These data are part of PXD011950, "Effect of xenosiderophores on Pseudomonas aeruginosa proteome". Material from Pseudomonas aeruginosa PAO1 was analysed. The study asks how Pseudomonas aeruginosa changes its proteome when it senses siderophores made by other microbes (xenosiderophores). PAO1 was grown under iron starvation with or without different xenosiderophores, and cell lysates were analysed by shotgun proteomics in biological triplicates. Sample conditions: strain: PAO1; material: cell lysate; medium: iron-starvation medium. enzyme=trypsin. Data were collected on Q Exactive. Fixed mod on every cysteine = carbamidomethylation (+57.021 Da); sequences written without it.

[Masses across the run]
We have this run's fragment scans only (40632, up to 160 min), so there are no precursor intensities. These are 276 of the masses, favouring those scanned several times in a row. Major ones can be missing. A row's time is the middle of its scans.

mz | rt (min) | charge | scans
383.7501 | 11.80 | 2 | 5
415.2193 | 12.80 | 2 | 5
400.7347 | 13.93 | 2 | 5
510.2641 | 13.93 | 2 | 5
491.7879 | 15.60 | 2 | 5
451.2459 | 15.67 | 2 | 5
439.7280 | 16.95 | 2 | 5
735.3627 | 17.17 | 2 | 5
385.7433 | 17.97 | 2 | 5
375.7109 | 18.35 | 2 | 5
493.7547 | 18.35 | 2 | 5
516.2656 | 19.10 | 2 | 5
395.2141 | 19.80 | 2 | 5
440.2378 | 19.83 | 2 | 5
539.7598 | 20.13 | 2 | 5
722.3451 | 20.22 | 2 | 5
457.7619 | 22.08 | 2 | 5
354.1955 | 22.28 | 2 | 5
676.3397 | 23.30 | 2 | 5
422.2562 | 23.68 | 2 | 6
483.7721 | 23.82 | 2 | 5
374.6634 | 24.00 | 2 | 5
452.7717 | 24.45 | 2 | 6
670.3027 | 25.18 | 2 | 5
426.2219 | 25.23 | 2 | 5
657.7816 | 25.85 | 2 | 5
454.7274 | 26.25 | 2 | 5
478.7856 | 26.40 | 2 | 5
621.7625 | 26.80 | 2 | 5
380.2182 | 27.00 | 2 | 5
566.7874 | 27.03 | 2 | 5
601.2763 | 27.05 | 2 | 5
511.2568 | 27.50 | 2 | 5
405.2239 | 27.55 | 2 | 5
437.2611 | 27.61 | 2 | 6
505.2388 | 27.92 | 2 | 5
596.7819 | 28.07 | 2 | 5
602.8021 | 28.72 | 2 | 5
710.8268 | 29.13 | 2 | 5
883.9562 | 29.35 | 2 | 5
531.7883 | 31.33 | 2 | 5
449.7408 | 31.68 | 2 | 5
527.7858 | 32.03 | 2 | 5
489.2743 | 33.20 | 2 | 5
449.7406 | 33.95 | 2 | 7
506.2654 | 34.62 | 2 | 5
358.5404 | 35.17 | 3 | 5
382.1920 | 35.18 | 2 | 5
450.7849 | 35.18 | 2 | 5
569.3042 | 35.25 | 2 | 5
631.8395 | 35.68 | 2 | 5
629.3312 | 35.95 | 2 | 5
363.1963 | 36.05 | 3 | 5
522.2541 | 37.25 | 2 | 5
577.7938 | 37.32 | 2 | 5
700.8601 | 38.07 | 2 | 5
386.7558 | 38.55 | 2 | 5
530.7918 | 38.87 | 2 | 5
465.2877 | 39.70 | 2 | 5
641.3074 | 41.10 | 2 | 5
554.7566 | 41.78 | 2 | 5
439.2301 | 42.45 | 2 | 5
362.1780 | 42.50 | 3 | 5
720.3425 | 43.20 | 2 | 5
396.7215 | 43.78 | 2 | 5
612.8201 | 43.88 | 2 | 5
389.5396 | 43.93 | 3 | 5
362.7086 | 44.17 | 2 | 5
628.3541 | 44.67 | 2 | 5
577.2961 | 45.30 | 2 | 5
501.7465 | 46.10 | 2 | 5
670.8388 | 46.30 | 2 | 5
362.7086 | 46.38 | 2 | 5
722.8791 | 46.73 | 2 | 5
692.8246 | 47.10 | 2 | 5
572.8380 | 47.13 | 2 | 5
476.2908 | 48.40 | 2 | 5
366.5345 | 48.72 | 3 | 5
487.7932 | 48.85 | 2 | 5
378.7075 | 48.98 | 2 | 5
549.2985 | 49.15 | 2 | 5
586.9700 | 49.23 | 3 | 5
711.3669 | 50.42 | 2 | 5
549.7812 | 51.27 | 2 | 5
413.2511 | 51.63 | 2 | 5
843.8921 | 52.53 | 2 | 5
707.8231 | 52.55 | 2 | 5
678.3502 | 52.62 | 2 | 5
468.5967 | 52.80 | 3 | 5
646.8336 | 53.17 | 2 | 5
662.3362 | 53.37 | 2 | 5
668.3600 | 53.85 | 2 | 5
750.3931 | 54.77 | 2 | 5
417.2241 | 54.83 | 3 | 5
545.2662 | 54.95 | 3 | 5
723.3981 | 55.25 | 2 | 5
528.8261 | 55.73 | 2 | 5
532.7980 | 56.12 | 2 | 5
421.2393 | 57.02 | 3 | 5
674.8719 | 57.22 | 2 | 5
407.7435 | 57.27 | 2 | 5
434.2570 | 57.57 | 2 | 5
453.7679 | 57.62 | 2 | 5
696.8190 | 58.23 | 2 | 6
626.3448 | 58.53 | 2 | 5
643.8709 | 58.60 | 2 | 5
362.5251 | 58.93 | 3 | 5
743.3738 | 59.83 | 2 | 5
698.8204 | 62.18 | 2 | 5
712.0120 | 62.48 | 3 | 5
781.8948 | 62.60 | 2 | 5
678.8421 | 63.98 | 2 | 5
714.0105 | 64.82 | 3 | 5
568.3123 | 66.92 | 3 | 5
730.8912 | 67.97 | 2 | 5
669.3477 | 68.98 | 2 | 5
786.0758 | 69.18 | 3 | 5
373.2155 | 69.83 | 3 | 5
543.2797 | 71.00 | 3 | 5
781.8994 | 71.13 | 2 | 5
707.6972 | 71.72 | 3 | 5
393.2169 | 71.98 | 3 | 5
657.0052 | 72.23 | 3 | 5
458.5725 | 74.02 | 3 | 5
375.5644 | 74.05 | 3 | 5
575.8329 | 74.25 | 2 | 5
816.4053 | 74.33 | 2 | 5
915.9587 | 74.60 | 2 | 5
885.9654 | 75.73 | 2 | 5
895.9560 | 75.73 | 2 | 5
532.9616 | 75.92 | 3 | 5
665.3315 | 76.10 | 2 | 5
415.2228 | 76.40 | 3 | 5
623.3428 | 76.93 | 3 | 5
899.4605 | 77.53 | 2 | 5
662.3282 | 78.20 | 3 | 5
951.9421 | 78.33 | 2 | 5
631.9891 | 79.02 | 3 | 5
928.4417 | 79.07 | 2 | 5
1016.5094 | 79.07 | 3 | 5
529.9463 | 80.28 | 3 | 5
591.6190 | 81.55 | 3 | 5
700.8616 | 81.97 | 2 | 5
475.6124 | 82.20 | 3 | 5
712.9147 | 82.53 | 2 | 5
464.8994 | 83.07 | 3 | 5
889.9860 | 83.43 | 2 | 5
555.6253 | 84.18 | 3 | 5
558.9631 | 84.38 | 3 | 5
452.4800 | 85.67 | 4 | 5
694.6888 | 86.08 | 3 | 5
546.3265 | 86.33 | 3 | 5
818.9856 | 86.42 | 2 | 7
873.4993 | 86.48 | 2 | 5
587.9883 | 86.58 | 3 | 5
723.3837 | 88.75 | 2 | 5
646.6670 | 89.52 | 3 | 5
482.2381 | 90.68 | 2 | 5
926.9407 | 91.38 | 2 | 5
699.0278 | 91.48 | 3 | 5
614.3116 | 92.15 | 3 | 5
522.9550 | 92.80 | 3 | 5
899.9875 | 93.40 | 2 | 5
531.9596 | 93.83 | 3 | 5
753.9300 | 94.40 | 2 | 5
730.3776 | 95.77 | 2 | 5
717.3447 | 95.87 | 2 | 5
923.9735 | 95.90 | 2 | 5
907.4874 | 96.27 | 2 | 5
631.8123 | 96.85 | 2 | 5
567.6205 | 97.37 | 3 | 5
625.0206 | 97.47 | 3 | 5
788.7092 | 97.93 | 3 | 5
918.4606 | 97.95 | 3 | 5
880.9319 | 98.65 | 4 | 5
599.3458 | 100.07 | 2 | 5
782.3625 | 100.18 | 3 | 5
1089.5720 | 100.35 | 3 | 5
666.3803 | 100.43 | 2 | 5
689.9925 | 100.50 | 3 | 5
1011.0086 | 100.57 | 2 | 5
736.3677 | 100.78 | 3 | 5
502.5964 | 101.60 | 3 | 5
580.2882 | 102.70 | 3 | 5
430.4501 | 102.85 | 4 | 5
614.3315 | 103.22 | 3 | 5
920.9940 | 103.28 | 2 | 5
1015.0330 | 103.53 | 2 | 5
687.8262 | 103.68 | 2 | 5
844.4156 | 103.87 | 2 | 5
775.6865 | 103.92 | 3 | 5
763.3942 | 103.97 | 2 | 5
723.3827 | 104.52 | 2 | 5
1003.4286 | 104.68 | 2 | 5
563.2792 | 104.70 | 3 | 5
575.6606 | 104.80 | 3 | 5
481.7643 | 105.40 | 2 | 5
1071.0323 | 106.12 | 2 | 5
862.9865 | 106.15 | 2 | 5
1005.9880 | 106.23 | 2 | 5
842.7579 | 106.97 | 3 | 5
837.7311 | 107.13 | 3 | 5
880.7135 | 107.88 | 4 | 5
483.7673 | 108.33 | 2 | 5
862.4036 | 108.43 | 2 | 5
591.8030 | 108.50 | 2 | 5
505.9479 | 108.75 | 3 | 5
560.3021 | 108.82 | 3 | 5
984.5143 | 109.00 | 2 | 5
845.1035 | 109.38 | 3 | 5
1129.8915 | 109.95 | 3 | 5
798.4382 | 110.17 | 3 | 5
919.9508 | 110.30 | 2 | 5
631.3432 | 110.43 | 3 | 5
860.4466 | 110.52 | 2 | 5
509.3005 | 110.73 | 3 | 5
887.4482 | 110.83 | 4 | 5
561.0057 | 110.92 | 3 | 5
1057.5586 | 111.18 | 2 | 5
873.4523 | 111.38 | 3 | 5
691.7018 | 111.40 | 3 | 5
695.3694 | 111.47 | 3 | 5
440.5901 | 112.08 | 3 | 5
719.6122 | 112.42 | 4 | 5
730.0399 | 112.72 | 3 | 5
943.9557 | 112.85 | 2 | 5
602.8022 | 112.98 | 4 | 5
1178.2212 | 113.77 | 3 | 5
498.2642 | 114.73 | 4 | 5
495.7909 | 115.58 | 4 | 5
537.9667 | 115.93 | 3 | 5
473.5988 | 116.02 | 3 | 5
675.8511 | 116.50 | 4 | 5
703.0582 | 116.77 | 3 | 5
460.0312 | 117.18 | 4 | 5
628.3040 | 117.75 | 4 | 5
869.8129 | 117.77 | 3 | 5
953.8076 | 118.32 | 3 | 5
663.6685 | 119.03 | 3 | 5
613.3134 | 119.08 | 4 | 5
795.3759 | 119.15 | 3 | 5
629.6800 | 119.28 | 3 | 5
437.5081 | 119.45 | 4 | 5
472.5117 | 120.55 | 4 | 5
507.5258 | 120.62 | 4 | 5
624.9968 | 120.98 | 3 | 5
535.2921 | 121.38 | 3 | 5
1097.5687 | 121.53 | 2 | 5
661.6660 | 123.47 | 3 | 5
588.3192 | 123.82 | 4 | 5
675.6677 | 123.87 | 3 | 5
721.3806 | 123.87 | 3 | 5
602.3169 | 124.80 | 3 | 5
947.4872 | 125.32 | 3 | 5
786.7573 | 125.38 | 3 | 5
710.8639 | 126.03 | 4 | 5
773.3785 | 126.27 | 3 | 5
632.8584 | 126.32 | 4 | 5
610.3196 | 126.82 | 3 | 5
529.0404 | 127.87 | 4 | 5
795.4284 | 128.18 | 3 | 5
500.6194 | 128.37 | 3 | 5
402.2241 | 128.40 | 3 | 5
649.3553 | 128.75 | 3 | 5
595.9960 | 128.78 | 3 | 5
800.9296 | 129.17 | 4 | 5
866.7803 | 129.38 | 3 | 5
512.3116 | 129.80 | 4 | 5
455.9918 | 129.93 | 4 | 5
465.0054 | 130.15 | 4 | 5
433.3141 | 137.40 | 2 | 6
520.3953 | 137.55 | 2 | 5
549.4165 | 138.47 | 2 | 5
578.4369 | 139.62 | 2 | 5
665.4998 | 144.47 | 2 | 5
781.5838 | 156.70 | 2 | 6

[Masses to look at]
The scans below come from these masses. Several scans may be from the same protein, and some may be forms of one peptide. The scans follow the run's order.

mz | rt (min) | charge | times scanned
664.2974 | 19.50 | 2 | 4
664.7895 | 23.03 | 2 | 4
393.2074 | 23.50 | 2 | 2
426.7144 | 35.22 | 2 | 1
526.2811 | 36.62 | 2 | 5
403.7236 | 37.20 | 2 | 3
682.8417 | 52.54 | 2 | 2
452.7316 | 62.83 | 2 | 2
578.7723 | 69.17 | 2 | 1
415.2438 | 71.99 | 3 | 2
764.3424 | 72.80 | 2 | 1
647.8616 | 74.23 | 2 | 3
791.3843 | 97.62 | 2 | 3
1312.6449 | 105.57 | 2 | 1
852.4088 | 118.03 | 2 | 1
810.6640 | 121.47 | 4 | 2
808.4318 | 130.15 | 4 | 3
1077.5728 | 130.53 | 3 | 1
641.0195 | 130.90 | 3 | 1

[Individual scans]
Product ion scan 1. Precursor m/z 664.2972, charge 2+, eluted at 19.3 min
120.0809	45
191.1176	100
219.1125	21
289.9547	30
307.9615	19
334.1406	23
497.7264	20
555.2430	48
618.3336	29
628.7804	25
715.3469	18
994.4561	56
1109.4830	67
Match: AFDSSSDGKNGSR
Estimated confidence: 0.90
Protein: Anaerobically-induced outer membrane porin OprE (oprE, G3XDA5)
Fragment ions: 191.1176 is a(2) | 1109.4830 is y(11) | 994.4561 is y(10) | 555.2430 is y(11)++ | 120.0809 is immonium F | 618.3336 is y(6) | 628.7804 is y(12)++ | 334.1406 is b(3) | 219.1125 is b(2) | 497.7264 is y(10)++ | 715.3469 is y(7)-H2O

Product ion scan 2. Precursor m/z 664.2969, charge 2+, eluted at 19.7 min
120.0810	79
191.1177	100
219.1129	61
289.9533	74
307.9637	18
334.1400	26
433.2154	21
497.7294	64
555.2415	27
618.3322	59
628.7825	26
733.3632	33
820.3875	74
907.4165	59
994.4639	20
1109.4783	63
Same precursor as scan 1 and at about the same time. Shared peaks include that scan's b(2), b(3), y(6), y(10), y(10)++, y(11), y(11)++ and y(12)++.
Match: AFDSSSDGKNGSR
Estimated confidence: 0.99
Protein: Anaerobically-induced outer membrane porin OprE (oprE, G3XDA5)
Fragment ions: 191.1177 is a(2) | 120.0810 is immonium F | 820.3875 is y(8) | 497.7294 is y(10)++ | 1109.4783 is y(11) | 219.1129 is b(2) | 618.3322 is y(6) | 907.4165 is y(9) | 733.3632 is y(7) | 555.2415 is y(11)++ | 628.7825 is y(12)++ | 334.1400 is b(3) | 433.2154 is y(4) | 994.4639 is y(10)

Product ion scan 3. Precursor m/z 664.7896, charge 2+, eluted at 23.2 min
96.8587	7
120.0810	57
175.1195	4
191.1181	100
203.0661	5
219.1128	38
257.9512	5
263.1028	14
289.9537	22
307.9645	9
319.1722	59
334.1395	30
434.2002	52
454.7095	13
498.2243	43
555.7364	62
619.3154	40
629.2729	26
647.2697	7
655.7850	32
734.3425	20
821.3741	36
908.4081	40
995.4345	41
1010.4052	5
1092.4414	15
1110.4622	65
Against scan 1, the neutral mass is about 0.98 Da heavier. Recurring here: that scan's b(2) and b(3). Shifted by that mass, divided by the ion's charge: that scan's y(6) to 619.3154, y(10) to 995.4345, y(10)++ to 498.2243, y(11) to 1110.4622, y(11)++ to 555.7364.
Match: AFDSSSDGKN[Deamidated]GSR
Estimated confidence: 0.99
Protein: Anaerobically-induced outer membrane porin OprE (oprE, G3XDA5)
Fragment ions: 191.1181 is a(2) | 1110.4622 is y(11) | 555.7364 is y(11)++ | 319.1722 is y(3) | 120.0810 is immonium F | 434.2002 is y(4) | 498.2243 is y(10)++ | 995.4345 is y(10) | 619.3154 is y(6) | 908.4081 is y(9) | 219.1128 is b(2) | 821.3741 is y(8) | 655.7850 is precursor-H2O++ | 334.1395 is b(3) | 629.2729 is y(12)++ | 734.3425 is y(7) | 263.1028 is FD internal | 454.7095 is y(9)++ | 1010.4052 is b(10) | 203.0661 is DS internal | 175.1195 is y(1)

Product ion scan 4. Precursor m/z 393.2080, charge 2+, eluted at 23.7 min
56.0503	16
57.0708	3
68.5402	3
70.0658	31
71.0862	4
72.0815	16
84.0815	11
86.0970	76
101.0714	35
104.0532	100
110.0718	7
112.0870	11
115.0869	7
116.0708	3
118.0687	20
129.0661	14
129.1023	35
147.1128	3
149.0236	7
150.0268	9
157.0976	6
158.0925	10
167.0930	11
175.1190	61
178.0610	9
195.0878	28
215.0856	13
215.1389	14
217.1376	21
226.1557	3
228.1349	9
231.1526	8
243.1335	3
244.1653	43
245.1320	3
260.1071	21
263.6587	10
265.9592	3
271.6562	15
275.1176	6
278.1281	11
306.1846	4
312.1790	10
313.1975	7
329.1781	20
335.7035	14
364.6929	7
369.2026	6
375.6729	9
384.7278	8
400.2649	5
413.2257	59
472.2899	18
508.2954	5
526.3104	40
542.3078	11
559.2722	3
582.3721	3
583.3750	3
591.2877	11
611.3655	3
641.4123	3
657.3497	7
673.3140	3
Match: GAMLTHR
Estimated confidence: 0.99
Protein: Long-chain-fatty-acid--CoA ligase (fadD1, Q9HYU4)
Fragment ions: 104.0532 is immonium M | 86.0970 is immonium L/I | 175.1190 is y(1) | 413.2257 is y(3) | 526.3104 is y(4) | 101.0714 is a(2) | 217.1376 is ML-CO internal | 260.1071 is b(3) | 329.1781 is y(5)++ | 215.1389 is LT internal | 129.0661 is b(2) | 112.0870 is immonium R-NH3 | 312.1790 is y(2) | 263.6587 is y(4)++ | 158.0925 is y(1)-NH3 | 110.0718 is immonium H | 657.3497 is y(5) | 508.2954 is y(4)-H2O | 245.1320 is ML internal

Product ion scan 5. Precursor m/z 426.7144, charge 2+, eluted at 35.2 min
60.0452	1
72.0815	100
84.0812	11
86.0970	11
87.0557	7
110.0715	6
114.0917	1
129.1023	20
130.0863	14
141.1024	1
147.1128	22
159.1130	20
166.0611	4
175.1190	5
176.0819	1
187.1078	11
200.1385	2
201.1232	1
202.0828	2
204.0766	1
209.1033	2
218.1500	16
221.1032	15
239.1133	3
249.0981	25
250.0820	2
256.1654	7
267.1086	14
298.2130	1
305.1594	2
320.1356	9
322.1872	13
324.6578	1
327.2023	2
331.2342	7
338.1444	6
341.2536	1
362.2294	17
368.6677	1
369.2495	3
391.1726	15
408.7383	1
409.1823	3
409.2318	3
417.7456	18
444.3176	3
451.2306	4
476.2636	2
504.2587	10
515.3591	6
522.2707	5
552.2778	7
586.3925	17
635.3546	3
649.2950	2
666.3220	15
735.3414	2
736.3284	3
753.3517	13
Match: VSNTEFR
Estimated confidence: 0.99
Protein: Anaerobically-induced outer membrane porin OprE (oprE, G3XDA5)
Fragment ions: 72.0815 is immonium V | 159.1130 is a(2) | 666.3220 is y(5) | 322.1872 is y(2) | 753.3517 is y(6) | 187.1078 is b(2) | 87.0557 is immonium N | 552.2778 is y(4) | 175.1190 is y(1) | 451.2306 is y(3) | 736.3284 is y(6)-NH3 | 305.1594 is y(2)-NH3 | 735.3414 is y(6)-H2O | 649.2950 is y(5)-NH3 | 60.0452 is immonium S | 324.6578 is y(5)-H2O++ | 368.6677 is y(6)-NH3++
Apparently also in the isolation window: EHAALLAK/2 at m/z 426.75, with 147.1128 is y(1) | 218.1500 is y(2) | 267.1086 is b(2) | 331.2342 is y(3) | 338.1444 is b(3) | 409.1823 is b(4) | 444.3176 is y(4) | 515.3591 is y(5) | 522.2707 is b(5) | 586.3925 is y(6) | 635.3546 is b(6)

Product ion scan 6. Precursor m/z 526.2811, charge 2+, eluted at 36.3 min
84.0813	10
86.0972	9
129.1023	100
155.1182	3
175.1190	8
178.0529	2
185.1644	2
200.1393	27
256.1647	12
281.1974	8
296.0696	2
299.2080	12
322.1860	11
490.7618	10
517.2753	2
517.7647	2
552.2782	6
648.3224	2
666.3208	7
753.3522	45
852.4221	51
Relative to scan 5, the neutral mass is about 199.13 Da heavier. The peaks in common include that scan's y(1), y(2), y(4), y(5) and y(6).
Match: AKVSNTEFR
Estimated confidence: 0.99
Protein: Anaerobically-induced outer membrane porin OprE (oprE, G3XDA5)
Fragment ions: 852.4221 is y(7) | 753.3522 is y(6) | 200.1393 is b(2) | 299.2080 is b(3) | 322.1860 is y(2) | 84.0813 is immonium K-NH3 | 490.7618 is y(8)++ | 175.1190 is y(1) | 281.1974 is b(3)-H2O | 666.3208 is y(5) | 552.2782 is y(4) | 517.7647 is precursor-NH3++ | 517.2753 is precursor-H2O++

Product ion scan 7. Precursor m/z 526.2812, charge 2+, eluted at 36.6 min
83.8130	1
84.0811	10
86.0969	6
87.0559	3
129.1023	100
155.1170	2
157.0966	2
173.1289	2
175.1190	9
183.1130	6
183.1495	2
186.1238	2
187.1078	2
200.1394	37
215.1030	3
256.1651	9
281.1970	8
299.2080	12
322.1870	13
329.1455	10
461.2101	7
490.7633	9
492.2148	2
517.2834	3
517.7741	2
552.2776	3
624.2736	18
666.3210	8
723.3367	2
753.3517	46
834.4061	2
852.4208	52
The same precursor as scan 6 and at about the same time. The peaks in common include scan 6's b(3), y(1), y(2), y(4), y(5), y(6), y(7) and y(8)++.
Match: AKVSNTEFR
Estimated confidence: 0.99
Protein: Anaerobically-induced outer membrane porin OprE (oprE, G3XDA5)
Fragment ions: 852.4208 is y(7) | 753.3517 is y(6) | 200.1394 is b(2) | 322.1870 is y(2) | 299.2080 is b(3) | 84.0811 is immonium K-NH3 | 175.1190 is y(1) | 490.7633 is y(8)++ | 666.3210 is y(5) | 281.1970 is b(3)-H2O | 183.1130 is b(2)-NH3 | 87.0559 is immonium N | 552.2776 is y(4) | 834.4061 is y(7)-H2O | 187.1078 is VS internal

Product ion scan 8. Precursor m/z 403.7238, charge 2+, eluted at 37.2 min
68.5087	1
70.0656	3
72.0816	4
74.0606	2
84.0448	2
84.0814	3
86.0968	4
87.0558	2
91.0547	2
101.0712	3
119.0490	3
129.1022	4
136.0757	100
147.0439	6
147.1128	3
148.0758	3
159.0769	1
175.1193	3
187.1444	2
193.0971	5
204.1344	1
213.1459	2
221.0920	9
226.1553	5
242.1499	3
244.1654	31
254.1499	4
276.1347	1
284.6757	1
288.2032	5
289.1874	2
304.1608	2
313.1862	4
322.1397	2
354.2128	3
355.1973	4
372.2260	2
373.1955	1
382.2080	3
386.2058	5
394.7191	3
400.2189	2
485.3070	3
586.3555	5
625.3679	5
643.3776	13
Match: YGTLQPK
Estimated confidence: 0.99
Protein: Anaerobically-induced outer membrane porin OprE (oprE, G3XDA5)
Fragment ions: 136.0757 is immonium Y | 244.1654 is y(2) | 643.3776 is y(6) | 221.0920 is b(2) | 193.0971 is a(2) | 226.1553 is y(2)-H2O | 586.3555 is y(5) | 625.3679 is y(6)-H2O | 355.1973 is y(3)-NH3 | 313.1862 is y(6)-H2O++ | 129.1022 is y(1)-H2O | 86.0968 is immonium L/I | 485.3070 is y(4) | 101.0712 is immonium Q | 354.2128 is y(3)-H2O | 394.7191 is precursor-H2O++ | 70.0656 is immonium P | 242.1499 is LQ internal | 84.0814 is immonium K-NH3 | 147.1128 is y(1) | 372.2260 is y(3) | 84.0448 is immonium Q-NH3 | 322.1397 is b(3) | 74.0606 is immonium T | 400.2189 is GTLQ internal | 159.0769 is GT internal | 284.6757 is y(5)-H2O++

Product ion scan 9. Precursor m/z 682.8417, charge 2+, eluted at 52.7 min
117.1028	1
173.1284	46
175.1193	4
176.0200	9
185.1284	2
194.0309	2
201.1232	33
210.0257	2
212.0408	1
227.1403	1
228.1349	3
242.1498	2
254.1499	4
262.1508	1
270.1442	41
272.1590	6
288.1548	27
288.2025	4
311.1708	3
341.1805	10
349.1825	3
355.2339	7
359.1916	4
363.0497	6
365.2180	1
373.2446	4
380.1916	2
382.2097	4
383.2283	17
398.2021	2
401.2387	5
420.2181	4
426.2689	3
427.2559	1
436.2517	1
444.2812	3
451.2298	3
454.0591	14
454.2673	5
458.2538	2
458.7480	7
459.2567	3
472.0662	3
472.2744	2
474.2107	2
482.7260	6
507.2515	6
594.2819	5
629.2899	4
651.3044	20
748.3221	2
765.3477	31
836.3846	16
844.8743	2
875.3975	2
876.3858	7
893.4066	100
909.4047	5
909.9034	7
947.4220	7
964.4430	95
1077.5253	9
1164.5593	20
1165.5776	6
Match: SLSIAGANGSSASSR
Estimated confidence: 0.99
Protein: Anaerobically-induced outer membrane porin OprE (oprE, G3XDA5)
Fragment ions: 893.4066 is y(10) | 964.4430 is y(11) | 173.1284 is a(2) | 270.1442 is b(3)-H2O | 201.1232 is b(2) | 765.3477 is y(8) | 288.1548 is b(3) | 1164.5593 is y(13) | 651.3044 is y(7) | 383.2283 is b(4)-H2O | 836.3846 is y(9) | 1077.5253 is y(12) | 876.3858 is y(10)-NH3 | 947.4220 is y(11)-NH3 | 507.2515 is y(5) | 272.1590 is SIA internal | 482.7260 is y(11)++ | 594.2819 is y(6) | 401.2387 is b(4) | 454.2673 is b(5)-H2O | 175.1193 is y(1) | 254.1499 is SIA-H2O internal | 373.2446 is a(4) | 420.2181 is y(4) | 349.1825 is y(3) | 444.2812 is a(5) | 748.3221 is y(8)-NH3 | 474.2107 is y(11)-NH3++ | 185.1284 is IA internal | 472.2744 is b(5) | 242.1498 is IAG internal | 875.3975 is y(10)-H2O | 262.1508 is y(2)

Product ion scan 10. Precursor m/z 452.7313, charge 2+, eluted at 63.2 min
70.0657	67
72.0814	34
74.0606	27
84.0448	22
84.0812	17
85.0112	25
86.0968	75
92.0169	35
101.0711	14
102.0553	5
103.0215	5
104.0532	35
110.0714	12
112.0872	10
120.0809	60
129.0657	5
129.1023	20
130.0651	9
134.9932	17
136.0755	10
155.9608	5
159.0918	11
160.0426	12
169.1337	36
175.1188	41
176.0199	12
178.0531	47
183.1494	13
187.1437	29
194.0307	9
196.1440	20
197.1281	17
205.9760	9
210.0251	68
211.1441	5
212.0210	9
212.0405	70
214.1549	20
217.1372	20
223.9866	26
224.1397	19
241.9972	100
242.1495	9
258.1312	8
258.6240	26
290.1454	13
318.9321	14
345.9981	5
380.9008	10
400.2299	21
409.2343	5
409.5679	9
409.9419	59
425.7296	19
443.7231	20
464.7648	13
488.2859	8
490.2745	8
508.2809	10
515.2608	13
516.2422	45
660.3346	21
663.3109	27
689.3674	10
Match: QLFPEDR
Estimated confidence: 0.95
Protein: Type II secretion system protein L (xcpY, P25060)
Fragment ions: 86.0968 is immonium L/I | 70.0657 is immonium P | 120.0809 is immonium F | 516.2422 is y(4) | 175.1188 is y(1) | 663.3109 is y(5) | 258.6240 is y(4)++ | 84.0448 is immonium E-H2O | 443.7231 is precursor-H2O++ | 214.1549 is a(2) | 224.1397 is b(2)-H2O | 101.0711 is a(1) | 290.1454 is y(2) | 112.0872 is immonium R-NH3 | 242.1495 is b(2) | 102.0553 is immonium E

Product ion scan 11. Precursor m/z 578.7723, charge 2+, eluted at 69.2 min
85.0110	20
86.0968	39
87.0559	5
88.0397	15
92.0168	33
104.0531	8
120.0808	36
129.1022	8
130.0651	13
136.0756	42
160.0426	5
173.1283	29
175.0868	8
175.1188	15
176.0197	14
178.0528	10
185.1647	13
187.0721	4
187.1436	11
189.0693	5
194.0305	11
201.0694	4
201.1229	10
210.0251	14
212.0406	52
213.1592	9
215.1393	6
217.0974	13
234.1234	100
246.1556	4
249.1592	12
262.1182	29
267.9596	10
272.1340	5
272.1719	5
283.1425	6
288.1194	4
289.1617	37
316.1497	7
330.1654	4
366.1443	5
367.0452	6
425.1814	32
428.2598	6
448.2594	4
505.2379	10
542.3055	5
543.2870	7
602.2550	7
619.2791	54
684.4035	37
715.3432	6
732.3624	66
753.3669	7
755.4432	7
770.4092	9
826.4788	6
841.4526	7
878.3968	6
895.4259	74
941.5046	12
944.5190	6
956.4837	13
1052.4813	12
Match: NFYINTDNR
Estimated confidence: 0.99
Protein: Anaerobically-induced outer membrane porin OprE (oprE, G3XDA5)
Fragment ions: 234.1234 is a(2) | 895.4259 is y(7) | 732.3624 is y(6) | 619.2791 is y(5) | 136.0756 is immonium Y | 86.0968 is immonium L/I | 289.1617 is y(2) | 120.0808 is immonium F | 425.1814 is b(3) | 262.1182 is b(2) | 175.1188 is y(1) | 88.0397 is immonium D | 505.2379 is y(4) | 602.2550 is y(5)-NH3 | 878.3968 is y(7)-NH3 | 715.3432 is y(6)-NH3 | 87.0559 is a(1) | 272.1340 is y(2)-NH3
Apparently also in the isolation window: LTDAAPLVEAR/2 at m/z 578.32, with 215.1393 is b(2) | 246.1556 is y(2) | 330.1654 is b(3) | 684.4035 is y(6) | 755.4432 is y(7) | 826.4788 is y(8) | 941.5046 is y(9)

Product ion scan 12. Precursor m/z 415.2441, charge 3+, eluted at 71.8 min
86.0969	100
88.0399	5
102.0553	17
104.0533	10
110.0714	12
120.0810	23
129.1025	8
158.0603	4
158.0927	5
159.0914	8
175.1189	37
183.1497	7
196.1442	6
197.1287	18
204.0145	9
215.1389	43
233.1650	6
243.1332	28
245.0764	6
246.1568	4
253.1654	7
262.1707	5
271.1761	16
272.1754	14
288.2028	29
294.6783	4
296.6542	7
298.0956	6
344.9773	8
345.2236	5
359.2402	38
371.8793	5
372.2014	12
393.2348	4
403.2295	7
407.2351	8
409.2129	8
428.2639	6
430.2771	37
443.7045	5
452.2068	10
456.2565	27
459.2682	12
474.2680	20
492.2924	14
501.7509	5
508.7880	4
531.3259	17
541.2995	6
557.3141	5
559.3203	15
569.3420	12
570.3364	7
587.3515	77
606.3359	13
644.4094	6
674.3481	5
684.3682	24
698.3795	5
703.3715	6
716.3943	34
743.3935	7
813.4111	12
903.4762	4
Match: TKDELRAALAR
Estimated confidence: 0.35
Next best: IWAEVLKVER as its M+1 isotope, 0.10
Protein: Beta-ketoadipyl CoA thiolase (PA4291, Q9HWA9), if the peptide is right
Fragment ions (first sequence): 86.0969 is immonium L/I | 359.2402 is y(3) | 175.1189 is y(1) | 430.2771 is y(4) | 102.0553 is immonium E | 372.2014 is b(6)++ | 88.0399 is immonium D | 158.0927 is y(1)-NH3 | 246.1568 is y(2)
Apparently also in the isolation window: LRGELDEAALR/3 at m/z 414.90, with 288.2028 is y(2) | 456.2565 is b(4) | 559.3203 is y(5) | 569.3420 is b(5) | 674.3481 is y(6) | 684.3682 is b(6) | 813.4111 is b(7)

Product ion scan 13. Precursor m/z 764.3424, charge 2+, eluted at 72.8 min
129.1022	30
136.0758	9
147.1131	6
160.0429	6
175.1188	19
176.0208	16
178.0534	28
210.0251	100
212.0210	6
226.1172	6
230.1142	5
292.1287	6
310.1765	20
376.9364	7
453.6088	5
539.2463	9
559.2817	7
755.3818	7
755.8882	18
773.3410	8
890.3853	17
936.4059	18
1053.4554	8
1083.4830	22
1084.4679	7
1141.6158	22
Match: DSNKFYYAGGDYK
Estimated confidence: 0.99
Protein: Anaerobically-induced outer membrane porin OprE (oprE, G3XDA5)
Fragment ions: 129.1022 is y(1)-H2O | 1083.4830 is y(9) | 310.1765 is y(2) | 936.4059 is y(8) | 136.0758 is immonium Y | 539.2463 is y(5) | 773.3410 is y(7) | 292.1287 is YAG internal | 147.1131 is y(1)

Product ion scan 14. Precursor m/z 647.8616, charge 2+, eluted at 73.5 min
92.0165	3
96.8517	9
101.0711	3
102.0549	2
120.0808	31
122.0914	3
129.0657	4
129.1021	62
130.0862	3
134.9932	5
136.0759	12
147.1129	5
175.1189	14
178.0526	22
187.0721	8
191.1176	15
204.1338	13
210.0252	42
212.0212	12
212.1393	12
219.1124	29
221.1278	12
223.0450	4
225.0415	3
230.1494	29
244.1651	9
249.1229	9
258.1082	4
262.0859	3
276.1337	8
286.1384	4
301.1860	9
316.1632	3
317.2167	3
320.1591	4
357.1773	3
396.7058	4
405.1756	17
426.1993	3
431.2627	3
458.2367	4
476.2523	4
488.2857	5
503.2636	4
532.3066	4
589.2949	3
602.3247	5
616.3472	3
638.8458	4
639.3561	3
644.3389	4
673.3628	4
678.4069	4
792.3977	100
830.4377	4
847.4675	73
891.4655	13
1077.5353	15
Match: FATKPAFTNLGK
Estimated confidence: 0.99
Protein: Long-chain-fatty-acid--CoA ligase (fadD1, Q9HYU4)
Fragment ions: 847.4675 is y(8) | 129.1021 is y(1)-H2O | 120.0808 is immonium F | 219.1124 is b(2) | 191.1176 is a(2) | 204.1338 is y(2) | 301.1860 is ATK internal | 147.1129 is y(1) | 488.2857 is y(9)++ | 532.3066 is y(5) | 320.1591 is b(3) | 644.3389 is PAFTNL internal | 476.2523 is FTNL internal | 638.8458 is precursor-H2O++ | 830.4377 is y(8)-NH3 | 431.2627 is y(4) | 616.3472 is b(6) | 639.3561 is precursor-NH3++ | 317.2167 is y(3) | 316.1632 is PAF internal | 130.0862 is y(1)-NH3
Apparently also in the isolation window: FAGEVPGNVYSR/2 at m/z 648.32, with 175.1189 is y(1) | 276.1337 is b(3) | 405.1756 is b(4) | 792.3977 is y(7) | 891.4655 is y(8) | 1077.5353 is y(10)

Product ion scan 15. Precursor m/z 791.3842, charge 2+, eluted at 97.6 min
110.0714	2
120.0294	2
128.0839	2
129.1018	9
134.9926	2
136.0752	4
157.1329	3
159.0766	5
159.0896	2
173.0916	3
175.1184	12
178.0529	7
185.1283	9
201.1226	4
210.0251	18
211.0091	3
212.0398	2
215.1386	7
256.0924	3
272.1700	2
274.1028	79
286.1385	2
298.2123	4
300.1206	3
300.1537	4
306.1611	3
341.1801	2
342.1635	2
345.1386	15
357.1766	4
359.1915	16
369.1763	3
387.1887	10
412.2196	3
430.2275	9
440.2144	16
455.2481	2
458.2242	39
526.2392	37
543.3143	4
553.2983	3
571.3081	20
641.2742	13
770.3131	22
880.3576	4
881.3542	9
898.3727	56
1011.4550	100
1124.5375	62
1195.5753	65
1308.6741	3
Match: TGDIAIIQEDGYMR
Estimated confidence: 0.99
Protein: Long-chain-fatty-acid--CoA ligase (fadD1, Q9HYU4)
Fragment ions: 1011.4550 is y(8) | 274.1028 is b(3) | 1195.5753 is y(10) | 1124.5375 is y(9) | 898.3727 is y(7) | 458.2242 is b(5) | 526.2392 is y(4) | 770.3131 is y(6) | 571.3081 is b(6) | 359.1915 is a(4) | 440.2144 is b(5)-H2O | 641.2742 is y(5) | 175.1184 is y(1) | 387.1887 is b(4) | 185.1283 is IA internal | 881.3542 is y(7)-NH3 | 430.2275 is a(5) | 159.0766 is b(2) | 543.3143 is a(6) | 298.2123 is IAI internal | 880.3576 is y(7)-H2O | 300.1537 is DIA internal | 136.0752 is immonium Y | 357.1766 is GDIA internal | 256.0924 is b(3)-H2O | 1308.6741 is y(11) | 553.2983 is b(6)-H2O | 369.1763 is b(4)-H2O | 306.1611 is y(2) | 157.1329 is IA-CO internal | 286.1385 is GDI internal

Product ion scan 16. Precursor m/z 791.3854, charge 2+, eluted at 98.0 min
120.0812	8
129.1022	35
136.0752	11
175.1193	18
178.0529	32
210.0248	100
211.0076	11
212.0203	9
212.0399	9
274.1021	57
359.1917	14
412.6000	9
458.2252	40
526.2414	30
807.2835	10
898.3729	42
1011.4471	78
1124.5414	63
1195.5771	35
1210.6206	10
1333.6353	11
Same precursor as scan 15 and at about the same time. Recurring here: scan 15's b(3), b(5), y(1), y(4), y(7), y(8), y(9) and y(10).
Match: TGDIAIIQEDGYMR
Estimated confidence: 0.99
Protein: Long-chain-fatty-acid--CoA ligase (fadD1, Q9HYU4)
Fragment ions: 1011.4471 is y(8) | 1124.5414 is y(9) | 274.1021 is b(3) | 898.3729 is y(7) | 458.2252 is b(5) | 1195.5771 is y(10) | 526.2414 is y(4) | 175.1193 is y(1) | 136.0752 is immonium Y

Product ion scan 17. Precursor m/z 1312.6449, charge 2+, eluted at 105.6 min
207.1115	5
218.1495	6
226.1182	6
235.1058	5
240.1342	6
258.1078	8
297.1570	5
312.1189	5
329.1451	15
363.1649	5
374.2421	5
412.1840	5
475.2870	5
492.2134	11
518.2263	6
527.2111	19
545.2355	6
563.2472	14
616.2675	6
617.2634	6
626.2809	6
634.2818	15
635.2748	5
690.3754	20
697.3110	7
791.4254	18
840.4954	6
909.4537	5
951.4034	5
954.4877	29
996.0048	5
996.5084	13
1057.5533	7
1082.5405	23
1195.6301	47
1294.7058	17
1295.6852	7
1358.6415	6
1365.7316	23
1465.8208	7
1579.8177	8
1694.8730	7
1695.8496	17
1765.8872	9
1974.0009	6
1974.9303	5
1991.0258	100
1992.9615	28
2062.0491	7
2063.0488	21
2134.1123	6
Match: SFQEAAPQADDVAVLQYTGGTTGVAK
Estimated confidence: 0.99
Protein: Long-chain-fatty-acid--CoA ligase (fadD1, Q9HYU4)
Fragment ions: 1991.0258 is y(20) | 1195.6301 is y(12) | 954.4877 is y(10) | 1082.5405 is y(11) | 1365.7316 is y(14) | 690.3754 is y(8) | 527.2111 is PQADD internal | 791.4254 is y(9) | 1294.7058 is y(13) | 329.1451 is QEA internal | 634.2818 is b(6) | 563.2472 is b(5) | 492.2134 is b(4) | 1765.8872 is y(18) | 258.1078 is QE internal | 1579.8177 is y(16) | 1694.8730 is y(17) | 2062.0491 is y(21) | 626.2809 is PQADDV internal | 240.1342 is AAP internal | 617.2634 is b(6)-NH3 | 226.1182 is PQ internal | 1974.0009 is y(20)-NH3 | 545.2355 is b(5)-H2O | 218.1495 is y(2) | 616.2675 is b(6)-H2O | 374.2421 is y(4) | 996.0048 is y(20)++ | 1974.9303 is b(19)-NH3 | 235.1058 is b(2) | 412.1840 is PQAD internal | 207.1115 is a(2) | 297.1570 is APQ internal | 475.2870 is y(5) | 363.1649 is b(3)

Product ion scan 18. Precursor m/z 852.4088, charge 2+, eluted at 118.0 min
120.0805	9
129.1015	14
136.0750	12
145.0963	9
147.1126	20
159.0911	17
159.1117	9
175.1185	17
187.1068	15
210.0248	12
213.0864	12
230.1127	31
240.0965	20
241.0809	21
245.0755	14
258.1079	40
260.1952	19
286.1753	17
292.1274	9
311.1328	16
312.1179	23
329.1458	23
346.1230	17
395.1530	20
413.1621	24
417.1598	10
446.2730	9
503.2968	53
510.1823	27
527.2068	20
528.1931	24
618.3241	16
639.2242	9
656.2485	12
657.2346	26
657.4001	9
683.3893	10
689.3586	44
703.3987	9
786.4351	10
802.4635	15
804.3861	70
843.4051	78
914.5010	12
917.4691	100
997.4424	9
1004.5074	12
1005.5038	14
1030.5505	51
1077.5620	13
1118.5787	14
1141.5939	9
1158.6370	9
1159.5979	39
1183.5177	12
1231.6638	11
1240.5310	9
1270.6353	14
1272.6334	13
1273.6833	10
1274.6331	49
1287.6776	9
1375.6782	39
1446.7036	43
Match: QEATDEILDADGWLK
Estimated confidence: 0.99
Protein: Long-chain-fatty-acid--CoA ligase (fadD1, Q9HYU4)
Fragment ions: 917.4691 is y(8) | 843.4051 is precursor-H2O++ | 804.3861 is y(7) | 503.2968 is y(4) | 1030.5505 is y(9) | 1274.6331 is y(11) | 689.3586 is y(6) | 1446.7036 is y(13) | 258.1079 is b(2) | 1375.6782 is y(12) | 1159.5979 is y(10) | 230.1127 is a(2) | 657.2346 is b(6)-NH3 | 528.1931 is b(5)-NH3 | 413.1621 is b(4)-NH3 | 329.1458 is b(3) | 312.1179 is b(3)-NH3 | 241.0809 is b(2)-NH3 | 147.1126 is y(1) | 240.0965 is b(2)-H2O | 527.2068 is b(5)-H2O | 260.1952 is y(2) | 159.0911 is immonium W | 346.1230 is TDE internal | 618.3241 is y(5) | 311.1328 is b(3)-H2O | 129.1015 is y(1)-H2O | 245.0755 is DE internal | 656.2485 is b(6)-H2O | 1183.5177 is b(11)-H2O | 417.1598 is EATD internal | 997.4424 is b(9)-H2O | 446.2730 is y(3) | 1240.5310 is b(12)-H2O | 1141.5939 is y(10)-H2O

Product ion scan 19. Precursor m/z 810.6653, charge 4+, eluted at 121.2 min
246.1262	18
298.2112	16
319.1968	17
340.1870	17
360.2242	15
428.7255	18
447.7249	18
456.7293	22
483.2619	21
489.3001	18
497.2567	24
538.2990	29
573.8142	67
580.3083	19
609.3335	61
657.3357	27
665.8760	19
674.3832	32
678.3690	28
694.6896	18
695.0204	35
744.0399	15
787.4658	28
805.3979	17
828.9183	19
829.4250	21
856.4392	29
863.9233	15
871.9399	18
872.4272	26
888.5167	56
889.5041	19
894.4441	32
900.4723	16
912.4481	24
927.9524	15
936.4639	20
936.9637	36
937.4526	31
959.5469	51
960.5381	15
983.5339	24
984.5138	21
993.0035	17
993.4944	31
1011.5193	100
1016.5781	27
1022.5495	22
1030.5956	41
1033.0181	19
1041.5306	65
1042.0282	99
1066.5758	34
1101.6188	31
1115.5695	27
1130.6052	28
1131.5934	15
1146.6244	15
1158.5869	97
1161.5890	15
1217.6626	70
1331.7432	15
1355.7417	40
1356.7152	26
Match: SGLDRQPGTVFPLESNGEPVHDFASLGLTAK
Estimated confidence: 0.90
Protein: Anaerobically-induced outer membrane porin OprE (oprE, G3XDA5)
Fragment ions: 1011.5193 is b(10) | 1042.0282 is y(20)++ isotope | 1158.5869 is b(11) | 1041.5306 is y(20)++ | 1355.7417 is y(13) | 936.9637 is y(18)++ isotope | 695.0204 is y(20)+++ isotope | 894.4441 is b(9)-H2O | 678.3690 is y(13)++ | 657.3357 is b(6) | 912.4481 is b(9) | 497.2567 is b(10)-H2O++ | 1022.5495 is y(10) | 456.7293 is b(9)++ | 829.4250 is y(24)+++ | 936.4639 is y(18)++ | 889.5041 is y(9)-H2O | 1033.0181 is y(20)-NH3++ | 580.3083 is y(11)++ | 489.3001 is y(5) | 447.7249 is b(9)-H2O++ | 871.9399 is y(17)++ | 694.6896 is y(20)+++ | 319.1968 is y(3) | 340.1870 is PLE internal | 993.0035 is y(19)++ | 927.9524 is y(18)-NH3++
Apparently also in the isolation window: AILVIAEHNNAALAAATLNTVAAAK/3 at m/z 811.13, with 298.2112 is b(3) | 360.2242 is y(4) | 674.3832 is y(7) | 787.4658 is y(8) | 888.5167 is y(9) | 959.5469 is y(10) | 1101.6188 is y(12) | 1146.6244 is b(11) | 1217.6626 is b(12)

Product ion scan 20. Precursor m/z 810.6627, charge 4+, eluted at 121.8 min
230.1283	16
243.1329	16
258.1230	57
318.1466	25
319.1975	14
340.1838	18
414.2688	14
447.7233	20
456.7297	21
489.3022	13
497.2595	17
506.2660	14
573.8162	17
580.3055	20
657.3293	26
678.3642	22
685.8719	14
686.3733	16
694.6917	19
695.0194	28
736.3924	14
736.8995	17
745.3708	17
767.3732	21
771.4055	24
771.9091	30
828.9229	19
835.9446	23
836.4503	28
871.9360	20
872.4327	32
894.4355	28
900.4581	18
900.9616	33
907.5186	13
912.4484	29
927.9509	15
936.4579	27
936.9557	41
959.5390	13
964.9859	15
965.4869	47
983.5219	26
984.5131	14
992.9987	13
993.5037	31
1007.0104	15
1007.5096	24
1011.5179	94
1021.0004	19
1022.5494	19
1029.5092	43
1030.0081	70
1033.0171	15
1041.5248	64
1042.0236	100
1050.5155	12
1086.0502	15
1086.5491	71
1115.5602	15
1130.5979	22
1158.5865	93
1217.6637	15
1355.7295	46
Same precursor as scan 19. Shared peaks include scan 19's y(11)++, y(13), y(13)++, y(17)++, y(18)++, y(19)++, y(20)++ and y(20)+++.
Match: SGLDRQPGTVFPLESNGEPVHDFASLGLTAK
Estimated confidence: 0.90
Protein: Anaerobically-induced outer membrane porin OprE (oprE, G3XDA5)
Fragment ions: 1042.0236 is y(20)++ isotope | 1011.5179 is b(10) | 1158.5865 is b(11) | 1041.5248 is y(20)++ | 1355.7295 is y(13) | 936.9557 is y(18)++ isotope | 872.4327 is y(17)++ isotope | 993.5037 is b(10)-H2O | 771.9091 is y(15)++ isotope | 912.4484 is b(9) | 894.4355 is b(9)-H2O | 936.4579 is y(18)++ | 657.3293 is b(6) | 983.5219 is a(10) | 771.4055 is y(15)++ | 1130.5979 is a(11) | 678.3642 is y(13)++ | 456.7297 is b(9)++ | 580.3055 is y(11)++ | 447.7233 is b(9)-H2O++ | 871.9360 is y(17)++ | 694.6917 is y(20)+++ | 1022.5494 is y(10) | 340.1838 is PLE internal | 497.2595 is b(10)-H2O++ | 243.1329 is LE internal | 1033.0171 is y(20)-NH3++ | 927.9509 is y(18)-NH3++ | 506.2660 is b(10)++ | 319.1975 is y(3) | 414.2688 is y(4)-H2O | 489.3022 is y(5) | 992.9987 is y(19)++ | 907.5186 is y(9)

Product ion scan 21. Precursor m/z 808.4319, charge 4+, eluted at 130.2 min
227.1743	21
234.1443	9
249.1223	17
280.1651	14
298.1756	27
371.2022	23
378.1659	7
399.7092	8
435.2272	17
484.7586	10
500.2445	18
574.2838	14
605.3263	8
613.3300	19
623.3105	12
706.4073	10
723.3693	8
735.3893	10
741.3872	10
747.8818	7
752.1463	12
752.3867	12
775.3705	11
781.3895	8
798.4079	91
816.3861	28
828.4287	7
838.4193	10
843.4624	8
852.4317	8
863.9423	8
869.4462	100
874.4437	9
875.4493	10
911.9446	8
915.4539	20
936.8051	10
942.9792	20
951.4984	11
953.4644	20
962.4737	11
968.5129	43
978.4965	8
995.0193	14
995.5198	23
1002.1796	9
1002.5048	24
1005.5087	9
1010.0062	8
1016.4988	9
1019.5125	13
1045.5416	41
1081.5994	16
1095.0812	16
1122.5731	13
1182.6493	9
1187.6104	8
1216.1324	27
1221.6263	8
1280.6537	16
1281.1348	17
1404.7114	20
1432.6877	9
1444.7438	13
Match: LLPVTFEGGQVTSTDLKDFTLVAGQLEHSK
Estimated confidence: 0.99
Protein: Anaerobically-induced outer membrane porin OprE (oprE, G3XDA5)
Fragment ions: 869.4462 is y(8) | 798.4079 is y(7) | 968.5129 is y(9) | 1045.5416 is y(19)++ | 298.1756 is PVT internal | 1216.1324 is y(23)++ | 995.5198 is y(18)++ isotope | 371.2022 is y(3) | 227.1743 is b(2) | 942.9792 is b(18)-NH3++ | 1404.7114 is y(26)++ | 613.3300 is y(5) | 500.2445 is y(4) | 249.1223 is TF internal | 435.2272 is y(8)++ | 1095.0812 is y(20)++ | 1081.5994 is y(10) | 1280.6537 is y(24)++ | 280.1651 is PVT-H2O internal | 995.0193 is y(18)++ | 574.2838 is PVTFE internal | 1444.7438 is y(13) | 951.4984 is b(18)++ | 741.3872 is y(6) | 484.7586 is y(9)++ | 936.8051 is y(26)+++ | 234.1443 is y(2) | 1182.6493 is y(11) | 1002.1796 is y(28)+++ | 843.4624 is y(15)++ | 723.3693 is y(6)-H2O | 1187.6104 is y(22)++ | 852.4317 is y(8)-NH3 | 399.7092 is y(7)++ | 781.3895 is y(7)-NH3 | 378.1659 is TFE internal

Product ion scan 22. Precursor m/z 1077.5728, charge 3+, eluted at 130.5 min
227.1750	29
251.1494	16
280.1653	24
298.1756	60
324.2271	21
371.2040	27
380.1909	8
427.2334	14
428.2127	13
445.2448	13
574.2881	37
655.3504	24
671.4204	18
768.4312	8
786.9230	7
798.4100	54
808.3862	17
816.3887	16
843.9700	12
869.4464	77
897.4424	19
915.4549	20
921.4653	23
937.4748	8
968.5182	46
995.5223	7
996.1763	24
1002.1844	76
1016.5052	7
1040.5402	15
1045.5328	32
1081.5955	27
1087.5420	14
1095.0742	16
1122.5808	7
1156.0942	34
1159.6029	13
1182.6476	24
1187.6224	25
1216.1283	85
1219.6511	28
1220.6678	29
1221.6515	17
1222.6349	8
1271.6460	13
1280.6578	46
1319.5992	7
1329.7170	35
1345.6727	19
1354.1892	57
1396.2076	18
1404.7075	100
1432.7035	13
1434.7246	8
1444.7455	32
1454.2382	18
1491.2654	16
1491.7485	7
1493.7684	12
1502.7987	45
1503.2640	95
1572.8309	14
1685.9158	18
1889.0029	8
The same neutral mass as scan 21, at another charge and at about the same time. Shared peaks include that scan's y(13), y(19)++, y(20)++, y(22)++, y(23)++, y(24)++, y(26)++ and y(28)+++.
Match: LLPVTFEGGQVTSTDLKDFTLVAGQLEHSK
Estimated confidence: 0.99
Protein: Anaerobically-induced outer membrane porin OprE (oprE, G3XDA5)
Fragment ions: 1404.7075 is y(26)++ | 1216.1283 is y(23)++ | 869.4464 is y(8) | 1002.1844 is y(28)+++ | 298.1756 is PVT internal | 1354.1892 is y(25)++ | 798.4100 is y(7) | 1280.6578 is y(24)++ | 968.5182 is y(9) | 574.2881 is PVTFE internal | 1329.7170 is b(13) | 1045.5328 is y(19)++ | 1444.7455 is y(13) | 227.1750 is b(2) | 1081.5955 is y(10) | 371.2040 is y(3) | 1187.6224 is y(22)++ | 1182.6476 is y(11) | 280.1653 is PVT-H2O internal | 324.2271 is b(3) | 1345.6727 is y(25)-NH3++ | 671.4204 is b(6) | 1685.9158 is y(15) | 1454.2382 is y(27)++ | 1396.2076 is y(26)-NH3++ | 1095.0742 is y(20)++ | 1572.8309 is y(14) | 445.2448 is PVTF internal | 1271.6460 is y(24)-H2O++ | 428.2127 is GQLE internal | 1493.7684 is y(28)-H2O++ | 380.1909 is LEH internal | 786.9230 is y(14)++ | 1016.5052 is b(19)-NH3++

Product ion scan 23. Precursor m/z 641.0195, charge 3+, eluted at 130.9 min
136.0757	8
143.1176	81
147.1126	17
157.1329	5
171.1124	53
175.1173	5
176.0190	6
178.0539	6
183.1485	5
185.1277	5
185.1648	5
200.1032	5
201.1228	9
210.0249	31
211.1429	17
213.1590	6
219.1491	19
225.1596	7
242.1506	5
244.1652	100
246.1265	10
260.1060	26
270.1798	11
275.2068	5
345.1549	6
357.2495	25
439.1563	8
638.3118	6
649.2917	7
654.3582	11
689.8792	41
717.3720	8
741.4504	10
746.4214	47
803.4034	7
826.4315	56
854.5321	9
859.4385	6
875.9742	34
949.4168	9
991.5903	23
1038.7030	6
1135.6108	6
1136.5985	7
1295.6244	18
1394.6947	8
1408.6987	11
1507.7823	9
Match: AVVCLANMAHLVEGVLPK
Estimated confidence: 0.99
Protein: Long-chain-fatty-acid--CoA ligase (fadD1, Q9HYU4)
Fragment ions: 244.1652 is y(2) | 143.1176 is a(2) | 826.4315 is y(15)++ | 171.1124 is b(2) | 746.4214 is y(14)++ | 689.8792 is y(13)++ | 875.9742 is y(16)++ | 260.1060 is VC internal | 357.2495 is y(3) | 991.5903 is y(9) | 211.1429 is LP internal | 147.1126 is y(1) | 1408.6987 is b(13) | 270.1798 is b(3) | 654.3582 is y(12)++ | 741.4504 is y(7) | 854.5321 is y(8) | 213.1590 is LV internal | 185.1648 is LV-CO internal | 157.1329 is LA-CO internal | 183.1485 is LP-CO internal | 185.1277 is LA internal

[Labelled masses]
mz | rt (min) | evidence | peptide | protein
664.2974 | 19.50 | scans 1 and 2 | AFDSSSDGKNGSR | oprE
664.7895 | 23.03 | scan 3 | AFDSSSDGKN[Deamidated]GSR | oprE
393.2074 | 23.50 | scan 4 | GAMLTHR | fadD1
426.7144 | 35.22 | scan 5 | VSNTEFR | oprE
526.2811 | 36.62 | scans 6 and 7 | AKVSNTEFR | oprE
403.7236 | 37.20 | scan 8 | YGTLQPK | oprE
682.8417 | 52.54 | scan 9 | SLSIAGANGSSASSR | oprE
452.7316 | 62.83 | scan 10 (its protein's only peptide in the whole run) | QLFPEDR | xcpY (rests on one peptide)
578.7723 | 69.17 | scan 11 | NFYINTDNR | oprE
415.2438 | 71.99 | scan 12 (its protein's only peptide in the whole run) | TKDELRAALAR (only a guess) | Beta-ketoadipyl CoA thiolase (Q9HWA9), if the peptide is right (rests on one peptide)
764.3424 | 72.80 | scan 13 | DSNKFYYAGGDYK | oprE
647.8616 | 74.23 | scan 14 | FATKPAFTNLGK | fadD1
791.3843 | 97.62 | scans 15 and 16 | TGDIAIIQEDGYMR | fadD1
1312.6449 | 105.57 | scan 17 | SFQEAAPQADDVAVLQYTGGTTGVAK | fadD1
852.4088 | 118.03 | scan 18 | QEATDEILDADGWLK | fadD1
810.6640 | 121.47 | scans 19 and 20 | SGLDRQPGTVFPLESNGEPVHDFASLGLTAK | oprE
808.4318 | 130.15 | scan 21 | LLPVTFEGGQVTSTDLKDFTLVAGQLEHSK | oprE
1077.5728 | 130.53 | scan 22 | LLPVTFEGGQVTSTDLKDFTLVAGQLEHSK | oprE
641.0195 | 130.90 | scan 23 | AVVCLANMAHLVEGVLPK | fadD1

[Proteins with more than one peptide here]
- Scans 1, 2, 3, 5, 6, 7, 8, 9, 11, 13, 19, 20, 21 and 22: 9 peptides of Anaerobically-induced outer membrane porin OprE (oprE, G3XDA5). These scans cover residues 44-52, 104-150, 161-190, 199-226 and 268-280 of its 460 residues.
- Scans 4, 14, 15, 16, 17, 18 and 23: 6 peptides of Long-chain-fatty-acid--CoA ligase (fadD1, Q9HYU4). These scans cover residues 37-48, 125-142, 198-230 and 422-450 of its 562 residues.